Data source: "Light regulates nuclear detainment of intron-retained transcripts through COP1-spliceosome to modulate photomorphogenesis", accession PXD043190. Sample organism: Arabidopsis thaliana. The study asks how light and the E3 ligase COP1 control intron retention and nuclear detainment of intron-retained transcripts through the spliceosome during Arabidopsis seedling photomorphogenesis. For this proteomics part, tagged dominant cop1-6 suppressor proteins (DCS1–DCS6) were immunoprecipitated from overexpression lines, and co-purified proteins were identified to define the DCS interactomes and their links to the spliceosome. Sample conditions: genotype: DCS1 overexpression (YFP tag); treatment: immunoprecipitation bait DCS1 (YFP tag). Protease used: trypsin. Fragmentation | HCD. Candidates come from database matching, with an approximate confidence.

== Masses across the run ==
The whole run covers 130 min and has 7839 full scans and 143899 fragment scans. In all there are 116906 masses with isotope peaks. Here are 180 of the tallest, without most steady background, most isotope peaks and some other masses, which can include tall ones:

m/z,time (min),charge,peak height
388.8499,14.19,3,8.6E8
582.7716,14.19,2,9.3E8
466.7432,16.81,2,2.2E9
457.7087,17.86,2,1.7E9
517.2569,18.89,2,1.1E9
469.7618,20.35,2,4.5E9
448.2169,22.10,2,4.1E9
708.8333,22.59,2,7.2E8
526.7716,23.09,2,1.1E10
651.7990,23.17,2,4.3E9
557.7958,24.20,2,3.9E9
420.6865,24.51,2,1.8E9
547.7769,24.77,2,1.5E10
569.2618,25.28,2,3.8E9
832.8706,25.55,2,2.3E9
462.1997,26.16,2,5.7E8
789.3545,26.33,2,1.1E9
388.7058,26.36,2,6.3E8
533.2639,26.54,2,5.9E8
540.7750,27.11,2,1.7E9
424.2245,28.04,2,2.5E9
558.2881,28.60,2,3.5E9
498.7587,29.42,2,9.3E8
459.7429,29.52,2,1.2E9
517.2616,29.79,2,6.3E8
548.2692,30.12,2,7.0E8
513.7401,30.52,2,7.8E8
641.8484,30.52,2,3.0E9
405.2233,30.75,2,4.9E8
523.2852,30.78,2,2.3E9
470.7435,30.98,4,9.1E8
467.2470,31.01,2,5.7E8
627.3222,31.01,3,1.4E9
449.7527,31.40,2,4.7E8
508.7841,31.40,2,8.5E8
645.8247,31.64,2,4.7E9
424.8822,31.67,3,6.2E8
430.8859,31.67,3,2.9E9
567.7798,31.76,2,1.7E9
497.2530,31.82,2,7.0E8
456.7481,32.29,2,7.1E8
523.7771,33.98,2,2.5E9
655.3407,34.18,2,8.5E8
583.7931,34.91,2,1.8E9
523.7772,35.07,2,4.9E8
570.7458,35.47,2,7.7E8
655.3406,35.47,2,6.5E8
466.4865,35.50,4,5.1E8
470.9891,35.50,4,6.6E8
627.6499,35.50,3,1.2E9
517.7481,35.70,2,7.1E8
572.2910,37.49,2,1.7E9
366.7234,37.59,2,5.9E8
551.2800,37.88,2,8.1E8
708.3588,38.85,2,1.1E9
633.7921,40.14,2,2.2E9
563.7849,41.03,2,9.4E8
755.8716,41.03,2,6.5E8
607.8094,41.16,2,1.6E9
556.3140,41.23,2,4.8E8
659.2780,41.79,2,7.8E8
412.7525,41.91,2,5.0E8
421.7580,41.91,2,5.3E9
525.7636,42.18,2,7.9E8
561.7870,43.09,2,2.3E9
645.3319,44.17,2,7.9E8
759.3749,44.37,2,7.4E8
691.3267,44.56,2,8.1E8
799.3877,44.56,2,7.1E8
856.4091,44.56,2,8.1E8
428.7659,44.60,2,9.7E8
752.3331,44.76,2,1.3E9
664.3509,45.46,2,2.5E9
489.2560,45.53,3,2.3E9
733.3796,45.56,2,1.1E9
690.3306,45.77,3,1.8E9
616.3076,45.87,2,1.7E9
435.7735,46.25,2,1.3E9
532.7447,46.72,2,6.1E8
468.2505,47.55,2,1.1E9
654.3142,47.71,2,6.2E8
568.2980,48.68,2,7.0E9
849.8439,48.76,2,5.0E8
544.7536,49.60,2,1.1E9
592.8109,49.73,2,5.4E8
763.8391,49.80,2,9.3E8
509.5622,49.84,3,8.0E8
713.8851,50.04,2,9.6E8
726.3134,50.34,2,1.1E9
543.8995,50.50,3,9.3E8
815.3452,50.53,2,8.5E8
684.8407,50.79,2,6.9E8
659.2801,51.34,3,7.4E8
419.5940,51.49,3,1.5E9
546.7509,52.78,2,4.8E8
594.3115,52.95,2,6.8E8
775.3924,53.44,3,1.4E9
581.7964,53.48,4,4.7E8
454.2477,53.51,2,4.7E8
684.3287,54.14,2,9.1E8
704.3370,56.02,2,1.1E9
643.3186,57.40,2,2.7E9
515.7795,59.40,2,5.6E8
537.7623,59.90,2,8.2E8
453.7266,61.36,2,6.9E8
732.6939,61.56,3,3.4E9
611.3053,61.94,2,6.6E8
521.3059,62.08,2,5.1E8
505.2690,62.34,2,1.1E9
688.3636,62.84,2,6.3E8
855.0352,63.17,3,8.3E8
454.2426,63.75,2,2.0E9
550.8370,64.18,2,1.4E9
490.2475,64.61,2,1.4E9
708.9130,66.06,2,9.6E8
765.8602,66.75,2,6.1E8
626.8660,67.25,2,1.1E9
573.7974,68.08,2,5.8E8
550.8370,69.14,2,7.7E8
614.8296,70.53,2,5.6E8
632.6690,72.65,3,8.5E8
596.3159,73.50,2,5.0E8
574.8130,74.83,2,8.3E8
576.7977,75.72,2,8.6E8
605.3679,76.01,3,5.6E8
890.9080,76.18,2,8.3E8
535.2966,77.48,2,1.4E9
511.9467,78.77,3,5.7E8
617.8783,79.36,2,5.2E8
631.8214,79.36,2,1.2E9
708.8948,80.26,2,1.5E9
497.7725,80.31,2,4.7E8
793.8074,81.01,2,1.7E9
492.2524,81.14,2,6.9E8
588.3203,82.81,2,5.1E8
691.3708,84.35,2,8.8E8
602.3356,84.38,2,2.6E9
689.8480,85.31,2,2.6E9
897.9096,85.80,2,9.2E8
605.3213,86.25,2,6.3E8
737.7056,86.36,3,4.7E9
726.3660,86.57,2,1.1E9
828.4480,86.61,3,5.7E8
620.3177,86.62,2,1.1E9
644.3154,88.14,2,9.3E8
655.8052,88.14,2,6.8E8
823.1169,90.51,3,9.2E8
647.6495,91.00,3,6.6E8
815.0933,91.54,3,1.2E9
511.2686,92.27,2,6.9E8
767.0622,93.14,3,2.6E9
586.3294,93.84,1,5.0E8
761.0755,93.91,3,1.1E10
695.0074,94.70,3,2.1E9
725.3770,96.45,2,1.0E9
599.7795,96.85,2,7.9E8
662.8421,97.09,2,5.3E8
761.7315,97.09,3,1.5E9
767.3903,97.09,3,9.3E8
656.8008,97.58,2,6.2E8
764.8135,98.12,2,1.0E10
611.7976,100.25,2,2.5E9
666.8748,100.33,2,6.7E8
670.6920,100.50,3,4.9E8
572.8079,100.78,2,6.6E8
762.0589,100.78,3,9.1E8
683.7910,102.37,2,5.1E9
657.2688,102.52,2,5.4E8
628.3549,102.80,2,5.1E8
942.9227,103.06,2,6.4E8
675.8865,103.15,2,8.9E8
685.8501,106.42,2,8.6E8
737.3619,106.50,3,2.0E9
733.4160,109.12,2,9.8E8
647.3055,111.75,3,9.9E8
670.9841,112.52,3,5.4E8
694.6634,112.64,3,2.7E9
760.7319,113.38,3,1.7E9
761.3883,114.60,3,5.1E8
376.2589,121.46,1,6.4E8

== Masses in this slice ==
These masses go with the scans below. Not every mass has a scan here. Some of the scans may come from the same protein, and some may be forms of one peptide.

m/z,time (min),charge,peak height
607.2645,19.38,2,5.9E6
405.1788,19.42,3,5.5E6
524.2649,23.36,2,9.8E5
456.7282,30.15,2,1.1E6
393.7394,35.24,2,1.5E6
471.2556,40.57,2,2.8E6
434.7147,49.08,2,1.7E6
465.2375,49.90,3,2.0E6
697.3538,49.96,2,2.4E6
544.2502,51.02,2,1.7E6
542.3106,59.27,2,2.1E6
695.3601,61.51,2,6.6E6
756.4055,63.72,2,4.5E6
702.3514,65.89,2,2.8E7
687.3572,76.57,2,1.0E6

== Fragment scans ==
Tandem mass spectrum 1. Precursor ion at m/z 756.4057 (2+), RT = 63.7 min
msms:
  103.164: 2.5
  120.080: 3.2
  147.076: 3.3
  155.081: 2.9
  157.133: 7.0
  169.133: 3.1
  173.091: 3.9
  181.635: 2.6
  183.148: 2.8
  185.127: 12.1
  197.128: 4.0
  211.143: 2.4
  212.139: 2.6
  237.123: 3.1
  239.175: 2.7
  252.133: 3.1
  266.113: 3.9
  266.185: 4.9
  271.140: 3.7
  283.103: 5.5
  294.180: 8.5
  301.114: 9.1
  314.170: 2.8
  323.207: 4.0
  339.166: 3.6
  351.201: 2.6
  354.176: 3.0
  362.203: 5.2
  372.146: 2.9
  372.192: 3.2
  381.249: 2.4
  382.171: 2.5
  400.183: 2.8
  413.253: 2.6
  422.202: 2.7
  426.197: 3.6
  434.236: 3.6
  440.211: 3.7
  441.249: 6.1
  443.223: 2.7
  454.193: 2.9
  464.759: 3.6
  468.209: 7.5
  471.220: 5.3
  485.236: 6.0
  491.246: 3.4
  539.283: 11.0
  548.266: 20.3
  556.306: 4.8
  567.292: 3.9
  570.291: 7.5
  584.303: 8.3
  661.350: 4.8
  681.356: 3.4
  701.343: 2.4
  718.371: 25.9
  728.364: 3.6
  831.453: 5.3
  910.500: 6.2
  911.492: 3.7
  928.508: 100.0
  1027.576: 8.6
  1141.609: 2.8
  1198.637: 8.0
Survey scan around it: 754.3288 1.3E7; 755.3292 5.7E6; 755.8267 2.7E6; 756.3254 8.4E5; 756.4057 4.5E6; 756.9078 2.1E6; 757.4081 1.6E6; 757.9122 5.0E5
Peptide call: LAEGNVPIGIGENTK
Conf.: 0.99
Fragment assignments: 157.133 (a(2)), 169.133 (internal VP-CO), 183.148 (internal PI-CO), 185.127 (b(2)), 197.128 (internal VP), 211.143 (internal PI), 271.140 (internal GNV), 283.103 (internal EGN-H2O), 301.114 (internal EGN), 314.170 (b(3)), 362.203 (y(3)), 381.249 (internal PIGI), 400.183 (internal EGNV), 464.759 (y(9)^2), 468.209 (b(5)-NH3), 485.236 (b(5)), 491.246 (y(4)), 548.266 (y(5)), 556.306 (a(6)), 584.303 (b(6)), 661.350 (y(6)), 681.356 (b(7)), 701.343 (y(7)-NH3), 718.371 (y(7)), 831.453 (y(8)), 910.500 (y(9)-H2O), 928.508 (y(9)), 1027.576 (y(10)), 1141.609 (y(11)), 1198.637 (y(12))

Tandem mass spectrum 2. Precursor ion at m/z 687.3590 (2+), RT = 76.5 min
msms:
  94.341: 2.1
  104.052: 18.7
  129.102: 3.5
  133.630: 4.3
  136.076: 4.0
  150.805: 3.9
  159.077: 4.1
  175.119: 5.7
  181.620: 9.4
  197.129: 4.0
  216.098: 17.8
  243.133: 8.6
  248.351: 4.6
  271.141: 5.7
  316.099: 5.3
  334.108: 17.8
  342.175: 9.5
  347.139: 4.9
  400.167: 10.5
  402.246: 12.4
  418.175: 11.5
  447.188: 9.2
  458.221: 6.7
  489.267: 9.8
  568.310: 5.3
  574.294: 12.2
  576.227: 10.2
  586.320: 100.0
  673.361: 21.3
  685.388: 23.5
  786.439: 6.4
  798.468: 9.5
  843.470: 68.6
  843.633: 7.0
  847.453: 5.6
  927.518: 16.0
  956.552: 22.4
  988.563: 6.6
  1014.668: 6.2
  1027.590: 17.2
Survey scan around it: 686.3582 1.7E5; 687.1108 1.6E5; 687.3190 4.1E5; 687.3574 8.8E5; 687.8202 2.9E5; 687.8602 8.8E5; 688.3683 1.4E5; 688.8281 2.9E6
Peptide call: SAGMAIGIVGDAGVR
Conf.: 0.90
Fragment assignments: 104.052 (imm. M), 159.077 (b(2)), 175.119 (y(1)), 216.098 (b(3)), 347.139 (b(4)), 400.167 (b(5)-H2O), 402.246 (y(4)), 418.175 (b(5)), 574.294 (y(6)), 673.361 (y(7)), 843.470 (y(9)), 956.552 (y(10)), 1027.590 (y(11))

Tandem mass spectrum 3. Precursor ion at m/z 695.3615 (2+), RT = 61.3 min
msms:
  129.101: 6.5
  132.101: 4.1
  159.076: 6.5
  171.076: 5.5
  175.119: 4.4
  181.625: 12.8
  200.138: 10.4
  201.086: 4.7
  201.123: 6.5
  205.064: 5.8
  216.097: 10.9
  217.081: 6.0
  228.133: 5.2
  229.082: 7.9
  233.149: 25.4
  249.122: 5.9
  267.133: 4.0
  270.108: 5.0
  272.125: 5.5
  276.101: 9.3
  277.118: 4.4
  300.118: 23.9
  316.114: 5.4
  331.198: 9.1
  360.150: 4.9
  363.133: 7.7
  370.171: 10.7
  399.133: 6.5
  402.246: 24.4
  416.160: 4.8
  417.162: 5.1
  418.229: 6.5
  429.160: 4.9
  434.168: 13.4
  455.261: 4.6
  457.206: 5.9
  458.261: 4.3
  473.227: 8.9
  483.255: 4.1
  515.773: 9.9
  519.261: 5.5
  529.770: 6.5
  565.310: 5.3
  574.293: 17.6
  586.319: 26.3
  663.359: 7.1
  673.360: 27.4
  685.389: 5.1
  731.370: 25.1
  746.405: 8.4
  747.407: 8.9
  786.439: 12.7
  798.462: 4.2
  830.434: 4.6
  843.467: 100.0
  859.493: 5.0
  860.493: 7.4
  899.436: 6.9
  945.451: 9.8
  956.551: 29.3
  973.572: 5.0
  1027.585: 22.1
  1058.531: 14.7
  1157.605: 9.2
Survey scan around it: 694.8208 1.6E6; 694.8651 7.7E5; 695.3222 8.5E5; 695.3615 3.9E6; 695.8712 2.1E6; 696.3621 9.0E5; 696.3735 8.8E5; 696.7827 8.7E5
Against scan 2, this peptide measures about 16.00 Da heavier. Recurring here: scan 2's b(3), y(1), y(4), y(6), y(7), y(9), y(10) and y(11).
Peptide call: SAGM(+15.99)AIGIVGDAGVR
Conf.: 0.99
Fragment assignments: 159.076 (b(2)), 175.119 (y(1)), 205.064 (internal GM(+15.99)), 216.097 (b(3)), 228.133 (internal AGV), 272.125 (internal VGD), 276.101 (internal AGM(+15.99)), 363.133 (b(4)), 370.171 (b(5)-CH4SO), 402.246 (y(4)), 416.160 (b(5)-H2O), 434.168 (b(5)), 483.255 (b(6)-CH4SO), 574.293 (y(6)), 663.359 (precursor-CH4SO^2), 673.360 (y(7)), 786.439 (y(8)), 843.467 (y(9)), 956.551 (y(10)), 1027.585 (y(11)), 1157.605 (y(12)-NH3)

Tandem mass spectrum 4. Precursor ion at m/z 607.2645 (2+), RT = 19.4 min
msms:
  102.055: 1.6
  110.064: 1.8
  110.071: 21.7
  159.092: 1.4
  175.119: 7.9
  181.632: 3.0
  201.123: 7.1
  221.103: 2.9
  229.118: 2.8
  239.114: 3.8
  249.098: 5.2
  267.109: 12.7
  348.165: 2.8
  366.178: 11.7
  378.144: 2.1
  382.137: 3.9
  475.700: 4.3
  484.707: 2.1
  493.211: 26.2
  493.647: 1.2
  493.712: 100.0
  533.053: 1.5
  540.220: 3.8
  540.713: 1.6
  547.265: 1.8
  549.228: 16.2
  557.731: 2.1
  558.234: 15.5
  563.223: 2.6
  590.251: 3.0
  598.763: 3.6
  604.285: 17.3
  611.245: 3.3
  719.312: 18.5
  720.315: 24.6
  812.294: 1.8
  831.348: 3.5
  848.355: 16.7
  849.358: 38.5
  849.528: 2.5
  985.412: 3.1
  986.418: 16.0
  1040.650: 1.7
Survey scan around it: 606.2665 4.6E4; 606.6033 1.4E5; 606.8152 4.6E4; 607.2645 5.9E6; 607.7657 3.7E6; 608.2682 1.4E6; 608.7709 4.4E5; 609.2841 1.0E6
Peptide call: VEHEDGGWER
Conf.: 0.99
Fragment assignments: 102.055 (imm. E), 110.071 (imm. H), 159.092 (imm. W), 175.119 (y(1)), 201.123 (a(2)), 229.118 (b(2)), 348.165 (b(3)-H2O), 366.178 (b(3)), 382.137 (internal HED), 493.211 (y(8)^2), 547.265 (y(4)), 557.731 (y(9)^2), 604.285 (y(5)), 719.312 (y(6)), 848.355 (y(7)), 985.412 (y(8))

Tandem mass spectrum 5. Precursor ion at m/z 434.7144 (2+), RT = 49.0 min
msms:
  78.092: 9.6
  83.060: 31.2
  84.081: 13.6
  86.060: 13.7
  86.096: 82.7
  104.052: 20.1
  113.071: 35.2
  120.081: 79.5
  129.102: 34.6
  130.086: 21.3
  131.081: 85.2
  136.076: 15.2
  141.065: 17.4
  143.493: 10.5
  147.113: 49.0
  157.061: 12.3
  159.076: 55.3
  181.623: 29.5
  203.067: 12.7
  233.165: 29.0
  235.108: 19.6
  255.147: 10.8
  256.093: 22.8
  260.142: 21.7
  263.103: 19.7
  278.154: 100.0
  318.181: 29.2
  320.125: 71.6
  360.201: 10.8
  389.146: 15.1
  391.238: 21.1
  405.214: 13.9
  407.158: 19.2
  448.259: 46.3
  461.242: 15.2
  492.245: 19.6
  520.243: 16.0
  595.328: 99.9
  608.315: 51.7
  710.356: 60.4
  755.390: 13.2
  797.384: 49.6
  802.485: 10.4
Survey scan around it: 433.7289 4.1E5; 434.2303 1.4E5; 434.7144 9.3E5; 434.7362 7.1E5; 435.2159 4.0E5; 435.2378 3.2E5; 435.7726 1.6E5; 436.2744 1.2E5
Peptide call: ASDFGLMK
Conf.: 0.99
Fragment assignments: 84.081 (imm. K-NH3), 86.096 (imm. L/I), 104.052 (imm. M), 120.081 (imm. F), 129.102 (y(1)-H2O), 130.086 (y(1)-NH3), 131.081 (a(2)), 141.065 (b(2)-H2O), 147.113 (y(1)), 159.076 (b(2)), 203.067 (internal SD), 235.108 (internal DF-CO), 256.093 (b(3)-H2O), 260.142 (y(2)-H2O), 263.103 (internal DF), 278.154 (y(2)), 318.181 (internal FGL), 320.125 (internal DFG), 391.238 (y(3)), 407.158 (internal SDFG), 448.259 (y(4)), 595.328 (y(5)), 710.356 (y(6)), 797.384 (y(7))

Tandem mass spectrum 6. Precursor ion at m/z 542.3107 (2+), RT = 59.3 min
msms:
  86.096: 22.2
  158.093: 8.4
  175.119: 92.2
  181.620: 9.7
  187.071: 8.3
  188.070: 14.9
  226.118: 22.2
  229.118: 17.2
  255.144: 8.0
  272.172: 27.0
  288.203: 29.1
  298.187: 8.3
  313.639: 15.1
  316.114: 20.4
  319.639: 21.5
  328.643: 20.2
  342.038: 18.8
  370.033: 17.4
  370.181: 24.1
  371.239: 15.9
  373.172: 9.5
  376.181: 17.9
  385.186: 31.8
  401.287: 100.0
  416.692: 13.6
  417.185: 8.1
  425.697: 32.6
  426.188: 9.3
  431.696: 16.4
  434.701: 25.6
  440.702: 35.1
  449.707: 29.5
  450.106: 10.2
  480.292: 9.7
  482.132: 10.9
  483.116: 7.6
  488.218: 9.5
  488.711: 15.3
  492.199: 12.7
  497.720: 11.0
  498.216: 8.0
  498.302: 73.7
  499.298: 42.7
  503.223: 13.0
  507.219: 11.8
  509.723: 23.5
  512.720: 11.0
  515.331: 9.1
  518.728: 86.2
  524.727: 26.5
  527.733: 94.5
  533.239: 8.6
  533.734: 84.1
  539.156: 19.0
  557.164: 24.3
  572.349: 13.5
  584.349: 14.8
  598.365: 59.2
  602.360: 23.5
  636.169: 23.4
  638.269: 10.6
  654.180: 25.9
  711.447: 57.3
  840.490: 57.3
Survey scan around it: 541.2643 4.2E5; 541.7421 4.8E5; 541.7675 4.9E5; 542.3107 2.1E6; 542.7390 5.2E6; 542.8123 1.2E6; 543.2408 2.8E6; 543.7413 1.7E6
Peptide call: GSVELVQVPR
Conf.: 0.99
Fragment assignments: 86.096 (imm. L/I), 158.093 (y(1)-NH3), 175.119 (y(1)), 226.118 (b(3)-H2O), 255.144 (y(2)-NH3), 272.172 (y(2)), 371.239 (y(3)), 373.172 (b(4)), 499.298 (y(4)), 598.365 (y(5)), 711.447 (y(6)), 840.490 (y(7))

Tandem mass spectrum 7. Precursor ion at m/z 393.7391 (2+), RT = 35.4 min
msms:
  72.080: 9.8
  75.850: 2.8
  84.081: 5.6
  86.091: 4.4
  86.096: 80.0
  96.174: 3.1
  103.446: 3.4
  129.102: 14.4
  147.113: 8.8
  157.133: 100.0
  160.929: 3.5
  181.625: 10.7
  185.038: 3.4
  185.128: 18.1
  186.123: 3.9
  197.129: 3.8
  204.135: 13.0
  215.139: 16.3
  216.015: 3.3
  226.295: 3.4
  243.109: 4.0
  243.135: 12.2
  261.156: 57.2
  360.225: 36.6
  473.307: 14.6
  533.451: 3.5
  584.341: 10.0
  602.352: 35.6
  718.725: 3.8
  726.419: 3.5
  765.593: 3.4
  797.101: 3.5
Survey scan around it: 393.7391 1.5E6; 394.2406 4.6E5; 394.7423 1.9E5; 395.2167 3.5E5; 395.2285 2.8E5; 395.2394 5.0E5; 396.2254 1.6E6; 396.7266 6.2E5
Peptide call: AIELVGGK
Conf.: 0.99
Fragment assignments: 72.080 (imm. V), 84.081 (imm. K-NH3), 86.096 (imm. L/I), 129.102 (y(1)-H2O), 147.113 (y(1)), 157.133 (a(2)), 185.128 (b(2)), 186.123 (y(2)-H2O), 204.135 (y(2)), 215.139 (internal IE-CO), 243.135 (internal IE), 261.156 (y(3)), 360.225 (y(4)), 473.307 (y(5)), 584.341 (y(6)-H2O), 602.352 (y(6))

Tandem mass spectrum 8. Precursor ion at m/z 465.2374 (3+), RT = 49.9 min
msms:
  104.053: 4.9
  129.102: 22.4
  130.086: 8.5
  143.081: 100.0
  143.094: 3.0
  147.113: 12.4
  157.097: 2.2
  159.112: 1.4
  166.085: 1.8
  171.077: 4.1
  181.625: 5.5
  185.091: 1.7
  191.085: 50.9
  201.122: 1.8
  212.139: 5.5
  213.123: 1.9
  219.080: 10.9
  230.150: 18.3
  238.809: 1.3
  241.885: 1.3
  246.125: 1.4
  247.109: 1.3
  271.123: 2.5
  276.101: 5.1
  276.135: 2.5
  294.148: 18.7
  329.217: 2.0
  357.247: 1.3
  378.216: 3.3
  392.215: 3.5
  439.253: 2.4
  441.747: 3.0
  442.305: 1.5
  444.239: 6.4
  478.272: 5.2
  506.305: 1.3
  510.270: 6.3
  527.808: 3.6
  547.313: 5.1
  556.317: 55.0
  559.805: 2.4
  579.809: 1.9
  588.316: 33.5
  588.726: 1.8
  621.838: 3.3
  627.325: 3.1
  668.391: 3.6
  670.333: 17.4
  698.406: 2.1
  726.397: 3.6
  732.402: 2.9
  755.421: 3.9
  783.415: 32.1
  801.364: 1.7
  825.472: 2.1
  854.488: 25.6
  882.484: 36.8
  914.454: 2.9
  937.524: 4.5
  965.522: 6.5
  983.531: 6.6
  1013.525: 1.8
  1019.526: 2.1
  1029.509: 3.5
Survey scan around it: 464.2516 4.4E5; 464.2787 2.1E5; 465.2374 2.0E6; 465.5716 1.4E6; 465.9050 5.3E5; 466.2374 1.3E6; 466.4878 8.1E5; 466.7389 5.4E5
Peptide call: SMGVMRPELVM(+15.99)K
Conf.: 0.99
Fragment assignments: 104.053 (imm. M), 129.102 (y(1)-H2O), 130.086 (y(1)-NH3), 147.113 (y(1)), 191.085 (a(2)), 219.080 (b(2)), 230.150 (y(2)-CH4SO), 276.101 (b(3)), 294.148 (y(2)), 329.217 (y(3)-CH4SO), 439.253 (internal PELV), 442.305 (y(4)-CH4SO), 444.239 (internal GVMR), 478.272 (y(8)-CH4SO^2), 506.305 (y(4)), 510.270 (y(8)^2), 527.808 (y(9)-CH4SO^2), 556.317 (y(10)-CH4SO^2), 559.805 (y(9)^2), 579.809 (y(10)-NH3^2), 588.316 (y(10)^2), 732.402 (y(6)), 1019.526 (y(8))

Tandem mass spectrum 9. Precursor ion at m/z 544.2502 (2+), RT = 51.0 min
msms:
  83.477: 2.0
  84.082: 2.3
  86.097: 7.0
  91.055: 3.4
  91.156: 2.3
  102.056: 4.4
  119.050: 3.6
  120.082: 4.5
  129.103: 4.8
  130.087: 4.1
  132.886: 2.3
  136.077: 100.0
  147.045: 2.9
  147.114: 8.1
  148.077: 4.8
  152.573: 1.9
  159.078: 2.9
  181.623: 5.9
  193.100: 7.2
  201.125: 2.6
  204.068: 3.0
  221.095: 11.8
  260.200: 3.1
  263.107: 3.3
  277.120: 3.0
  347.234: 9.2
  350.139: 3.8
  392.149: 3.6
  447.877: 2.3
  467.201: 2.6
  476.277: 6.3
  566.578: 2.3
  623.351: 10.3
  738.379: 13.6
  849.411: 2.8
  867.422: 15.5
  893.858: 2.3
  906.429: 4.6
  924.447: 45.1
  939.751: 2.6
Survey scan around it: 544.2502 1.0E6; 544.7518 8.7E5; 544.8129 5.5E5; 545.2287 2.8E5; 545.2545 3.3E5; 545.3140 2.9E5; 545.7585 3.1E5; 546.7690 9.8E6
Peptide call: YGEDFESIK
Conf.: 0.99
Fragment assignments: 84.082 (imm. K-NH3), 86.097 (imm. L/I), 102.056 (imm. E), 120.082 (imm. F), 129.103 (y(1)-H2O), 130.087 (y(1)-NH3), 136.077 (imm. Y), 147.114 (y(1)), 193.100 (a(2)), 201.125 (internal SI), 221.095 (b(2)), 260.200 (y(2)), 263.107 (internal DF), 277.120 (internal FE), 347.234 (y(3)), 350.139 (b(3)), 392.149 (internal EDF), 476.277 (y(4)), 623.351 (y(5)), 738.379 (y(6)), 849.411 (y(7)-H2O), 867.422 (y(7)), 906.429 (y(8)-H2O), 924.447 (y(8))

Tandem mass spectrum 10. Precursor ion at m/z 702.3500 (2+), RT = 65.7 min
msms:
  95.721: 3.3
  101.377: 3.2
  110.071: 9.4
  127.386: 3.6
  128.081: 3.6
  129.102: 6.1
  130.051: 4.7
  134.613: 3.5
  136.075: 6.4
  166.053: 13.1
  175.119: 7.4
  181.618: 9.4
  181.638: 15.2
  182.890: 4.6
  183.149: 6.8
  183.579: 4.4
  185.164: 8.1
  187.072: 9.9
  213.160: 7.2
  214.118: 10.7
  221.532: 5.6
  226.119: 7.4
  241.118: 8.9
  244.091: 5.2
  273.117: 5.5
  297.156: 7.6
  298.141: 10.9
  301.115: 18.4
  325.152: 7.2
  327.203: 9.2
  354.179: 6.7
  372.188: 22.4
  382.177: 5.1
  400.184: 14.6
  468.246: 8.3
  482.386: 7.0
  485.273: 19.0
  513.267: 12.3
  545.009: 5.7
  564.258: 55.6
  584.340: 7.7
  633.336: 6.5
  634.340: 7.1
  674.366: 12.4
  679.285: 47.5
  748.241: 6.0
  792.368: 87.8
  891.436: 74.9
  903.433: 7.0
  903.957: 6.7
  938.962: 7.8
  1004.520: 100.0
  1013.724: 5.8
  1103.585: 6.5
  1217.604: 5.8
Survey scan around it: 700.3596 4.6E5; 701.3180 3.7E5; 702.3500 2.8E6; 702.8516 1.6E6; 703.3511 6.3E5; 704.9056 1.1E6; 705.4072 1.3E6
Peptide call: GEGGVLVIDGGGSMR
Conf.: 0.99
Fragment assignments: 175.119 (y(1)), 185.164 (internal VL-CO), 187.072 (b(2)), 213.160 (internal VL), 214.118 (internal GGV), 244.091 (b(3)), 301.115 (b(4)), 327.203 (internal GGVL), 372.188 (a(5)), 382.177 (b(5)-H2O), 400.184 (b(5)), 485.273 (a(6)), 513.267 (b(6)), 564.258 (y(6)), 679.285 (y(7)), 792.368 (y(8)), 891.436 (y(9)), 1004.520 (y(10)), 1103.585 (y(11))

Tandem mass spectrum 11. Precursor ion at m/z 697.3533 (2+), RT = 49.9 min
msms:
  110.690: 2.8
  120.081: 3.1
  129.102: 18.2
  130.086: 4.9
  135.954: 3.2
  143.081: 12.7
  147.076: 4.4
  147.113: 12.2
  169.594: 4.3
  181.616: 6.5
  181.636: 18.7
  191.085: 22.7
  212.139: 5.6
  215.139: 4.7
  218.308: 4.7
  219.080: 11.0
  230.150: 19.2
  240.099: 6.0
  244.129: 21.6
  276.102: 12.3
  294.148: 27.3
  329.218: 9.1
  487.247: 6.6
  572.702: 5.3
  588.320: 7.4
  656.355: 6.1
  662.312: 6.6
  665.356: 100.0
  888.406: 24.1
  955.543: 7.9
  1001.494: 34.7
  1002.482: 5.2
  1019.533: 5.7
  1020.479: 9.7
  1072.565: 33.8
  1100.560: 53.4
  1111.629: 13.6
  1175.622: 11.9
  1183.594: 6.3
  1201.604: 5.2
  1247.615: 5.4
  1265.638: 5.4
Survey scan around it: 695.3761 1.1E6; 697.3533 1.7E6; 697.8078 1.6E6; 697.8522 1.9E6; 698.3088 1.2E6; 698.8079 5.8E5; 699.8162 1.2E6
Same neutral mass as scan 8, in a different charge state and at about the same time. Shared peaks include scan 8's b(2), b(3), y(1), y(2), y(8) and y(10)^2.
Peptide call: SMGVMRPELVM(+15.99)K
Conf.: 0.99
Fragment assignments: 129.102 (y(1)-H2O), 130.086 (y(1)-NH3), 147.113 (y(1)), 191.085 (a(2)), 219.080 (b(2)), 230.150 (y(2)-CH4SO), 276.102 (b(3)), 294.148 (y(2)), 329.218 (y(3)-CH4SO), 588.320 (y(10)^2), 662.312 (b(6)), 665.356 (precursor-CH4SO^2), 888.406 (b(8)), 955.543 (y(8)-CH4SO), 1001.494 (b(9)), 1019.533 (y(8)), 1072.565 (a(10)), 1100.560 (b(10)), 1111.629 (y(10)-CH4SO), 1175.622 (y(10)), 1183.594 (b(11)-CH4SO)

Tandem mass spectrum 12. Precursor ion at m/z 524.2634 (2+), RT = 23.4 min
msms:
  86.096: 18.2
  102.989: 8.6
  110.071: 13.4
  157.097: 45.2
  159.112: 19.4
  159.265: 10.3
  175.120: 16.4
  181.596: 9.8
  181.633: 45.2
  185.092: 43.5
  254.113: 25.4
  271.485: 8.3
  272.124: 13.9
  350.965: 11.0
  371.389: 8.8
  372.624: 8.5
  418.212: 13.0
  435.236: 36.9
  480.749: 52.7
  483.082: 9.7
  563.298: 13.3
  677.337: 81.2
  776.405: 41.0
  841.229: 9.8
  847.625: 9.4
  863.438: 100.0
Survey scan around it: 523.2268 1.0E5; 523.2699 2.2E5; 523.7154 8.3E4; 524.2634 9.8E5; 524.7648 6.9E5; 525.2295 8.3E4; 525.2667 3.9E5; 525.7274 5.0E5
Peptide call: SPSVNQPYR
Conf.: 0.99
Fragment assignments: 157.097 (a(2)), 175.120 (y(1)), 185.092 (b(2)), 254.113 (b(3)-H2O), 272.124 (b(3)), 418.212 (y(3)-NH3), 435.236 (y(3)), 480.749 (y(8)^2), 563.298 (y(4)), 677.337 (y(5)), 776.405 (y(6)), 863.438 (y(7))

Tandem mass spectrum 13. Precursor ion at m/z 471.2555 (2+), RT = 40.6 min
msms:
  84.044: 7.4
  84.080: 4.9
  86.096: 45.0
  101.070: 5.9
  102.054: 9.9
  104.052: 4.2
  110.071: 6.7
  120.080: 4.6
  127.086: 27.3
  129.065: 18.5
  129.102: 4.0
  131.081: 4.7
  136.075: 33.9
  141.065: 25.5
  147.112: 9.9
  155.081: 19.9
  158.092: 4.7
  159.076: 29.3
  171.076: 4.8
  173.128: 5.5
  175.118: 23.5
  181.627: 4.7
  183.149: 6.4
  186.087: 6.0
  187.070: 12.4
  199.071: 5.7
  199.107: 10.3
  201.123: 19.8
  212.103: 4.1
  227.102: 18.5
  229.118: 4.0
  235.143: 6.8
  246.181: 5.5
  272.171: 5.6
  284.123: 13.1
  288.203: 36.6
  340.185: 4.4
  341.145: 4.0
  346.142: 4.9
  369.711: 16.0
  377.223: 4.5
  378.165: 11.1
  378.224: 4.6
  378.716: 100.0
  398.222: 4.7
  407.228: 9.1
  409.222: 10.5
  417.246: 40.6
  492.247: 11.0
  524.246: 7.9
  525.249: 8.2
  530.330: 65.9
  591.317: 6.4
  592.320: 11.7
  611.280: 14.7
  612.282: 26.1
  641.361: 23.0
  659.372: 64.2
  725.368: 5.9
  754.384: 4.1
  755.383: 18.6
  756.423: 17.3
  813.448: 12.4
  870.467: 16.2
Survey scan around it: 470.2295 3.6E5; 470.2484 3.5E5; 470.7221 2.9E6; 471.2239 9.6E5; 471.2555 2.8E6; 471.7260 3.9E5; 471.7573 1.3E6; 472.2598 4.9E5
Peptide call: AGGPEIEIR
Conf.: 0.99
Fragment assignments: 84.044 (imm. E-H2O), 86.096 (imm. L/I), 101.070 (a(2)), 102.054 (imm. E), 127.086 (internal GP-CO), 129.065 (b(2)), 155.081 (internal GP), 158.092 (a(3)), 175.118 (y(1)), 186.087 (b(3)), 199.107 (internal PE-CO), 212.103 (internal GGP), 227.102 (internal PE), 284.123 (internal GPE), 288.203 (y(2)), 340.185 (internal PEI), 341.145 (internal GGPE), 369.711 (y(6)-H2O^2), 378.716 (y(6)^2), 398.222 (y(7)-H2O^2), 407.228 (y(7)^2), 417.246 (y(3)), 530.330 (y(4)), 641.361 (y(5)-H2O), 659.372 (y(5)), 756.423 (y(6)), 813.448 (y(7)), 870.467 (y(8))

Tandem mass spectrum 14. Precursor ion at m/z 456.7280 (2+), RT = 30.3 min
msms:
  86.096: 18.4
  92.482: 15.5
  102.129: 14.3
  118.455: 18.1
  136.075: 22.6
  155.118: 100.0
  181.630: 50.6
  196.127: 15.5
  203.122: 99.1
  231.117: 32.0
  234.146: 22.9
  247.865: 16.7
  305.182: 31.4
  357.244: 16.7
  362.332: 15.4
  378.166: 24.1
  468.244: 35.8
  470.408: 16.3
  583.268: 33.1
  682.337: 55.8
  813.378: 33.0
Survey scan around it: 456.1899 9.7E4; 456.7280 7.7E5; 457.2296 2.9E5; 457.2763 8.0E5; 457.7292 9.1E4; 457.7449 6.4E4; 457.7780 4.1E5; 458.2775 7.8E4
Peptide call: VMVDYASK
Conf.: 0.99
Fragment assignments: 136.075 (imm. Y), 203.122 (a(2)), 231.117 (b(2)), 234.146 (y(2)), 305.182 (y(3)), 378.166 (internal VDY), 468.244 (y(4)), 583.268 (y(5)), 682.337 (y(6)), 813.378 (y(7))

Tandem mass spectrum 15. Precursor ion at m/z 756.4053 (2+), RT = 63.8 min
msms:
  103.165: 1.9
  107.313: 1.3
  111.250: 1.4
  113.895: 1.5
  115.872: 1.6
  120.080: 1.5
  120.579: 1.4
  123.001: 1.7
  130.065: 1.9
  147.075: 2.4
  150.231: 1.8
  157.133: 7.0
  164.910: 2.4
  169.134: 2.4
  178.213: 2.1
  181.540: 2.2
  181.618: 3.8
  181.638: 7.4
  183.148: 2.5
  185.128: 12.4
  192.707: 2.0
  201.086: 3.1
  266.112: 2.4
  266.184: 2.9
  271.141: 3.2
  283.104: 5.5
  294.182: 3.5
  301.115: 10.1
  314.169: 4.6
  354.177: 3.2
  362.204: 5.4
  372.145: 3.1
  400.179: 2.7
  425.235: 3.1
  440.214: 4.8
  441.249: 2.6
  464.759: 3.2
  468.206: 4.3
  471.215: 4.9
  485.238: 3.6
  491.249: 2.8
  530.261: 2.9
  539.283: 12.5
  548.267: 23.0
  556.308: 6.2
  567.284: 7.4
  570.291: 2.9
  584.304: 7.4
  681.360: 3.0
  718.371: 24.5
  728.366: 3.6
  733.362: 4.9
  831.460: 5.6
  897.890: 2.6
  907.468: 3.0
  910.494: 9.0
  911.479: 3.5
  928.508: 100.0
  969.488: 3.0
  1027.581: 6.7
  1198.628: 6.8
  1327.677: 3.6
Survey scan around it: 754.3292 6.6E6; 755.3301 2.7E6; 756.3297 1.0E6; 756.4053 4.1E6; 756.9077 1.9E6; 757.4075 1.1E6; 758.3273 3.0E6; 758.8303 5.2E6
Same precursor as scan 1 and at about the same time. Recurring here: scan 1's y(4), y(5), y(7), y(8), y(9), y(9)^2, y(10) and y(12).
Peptide call: LAEGNVPIGIGENTK
Conf.: 0.99
Fragment assignments: 157.133 (a(2)), 185.128 (b(2)), 201.086 (internal AE), 271.141 (internal GNV), 283.104 (internal EGN-H2O), 301.115 (internal EGN), 314.169 (b(3)), 362.204 (y(3)), 464.759 (y(9)^2), 468.206 (b(5)-NH3), 485.238 (b(5)), 491.249 (y(4)), 530.261 (y(5)-H2O), 548.267 (y(5)), 556.308 (a(6)), 567.284 (b(6)-NH3), 584.304 (b(6)), 681.360 (b(7)), 718.371 (y(7)), 831.460 (y(8)), 910.494 (y(9)-H2O), 911.479 (y(9)-NH3), 928.508 (y(9)), 1027.581 (y(10)), 1198.628 (y(12)), 1327.677 (y(13))

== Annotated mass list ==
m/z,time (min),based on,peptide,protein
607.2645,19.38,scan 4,VEHEDGGWER,DNA/RNA-binding protein Alba-like domain-containing protein (A0A654EPD5)
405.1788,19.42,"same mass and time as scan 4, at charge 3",VEHEDGGWER,DNA/RNA-binding protein Alba-like domain-containing protein (A0A654EPD5)
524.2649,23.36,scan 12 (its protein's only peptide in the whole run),SPSVNQPYR,CWINV1 (rests on one peptide)
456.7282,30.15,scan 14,VMVDYASK,DGR1
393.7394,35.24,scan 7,AIELVGGK,DGR1
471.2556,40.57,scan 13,AGGPEIEIR,DGR1
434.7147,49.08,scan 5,ASDFGLMK,ADG2
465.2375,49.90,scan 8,SMGVMRPELVM(+15.99)K,VHA-c2 (or a close relative)
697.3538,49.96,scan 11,SMGVMRPELVM(+15.99)K,VHA-c2 (or a close relative)
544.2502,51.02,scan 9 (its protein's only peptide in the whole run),YGEDFESIK,Z-ISO (rests on one peptide)
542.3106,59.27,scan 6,GSVELVQVPR,"Splicing factor, CC1-like protein (F4ILE1)"
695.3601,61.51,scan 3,SAGM(+15.99)AIGIVGDAGVR,VHA-c2 (or a close relative)
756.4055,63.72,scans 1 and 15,LAEGNVPIGIGENTK,ADG2
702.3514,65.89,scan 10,GEGGVLVIDGGGSMR,At5g56260
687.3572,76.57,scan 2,SAGMAIGIVGDAGVR,VHA-c2 (or a close relative)

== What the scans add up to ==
- Scans 1, 5 and 15: 2 peptides of Glucose-1-phosphate adenylyltransferase large subunit 1, chloroplastic (ADG2, P55229). These scans cover residues 251-258 and 453-467 of its 522 residues.
- Scans 2, 3, 8 and 11: 2 peptides of V-type proton ATPase subunit c2 (VHA-c2, P59228). These scans cover residues 43-54 and 108-122 of its 165 residues. Each could also come from a close relative.
- Scans 7, 13 and 14: 3 peptides of Protein DUF642 L-GALACTONO-1,4-LACTONE-RESPONSIVE GENE 1 (DGR1, Q9SSB7). These scans cover residues 154-162, 256-263 and 307-314 of its 370 residues.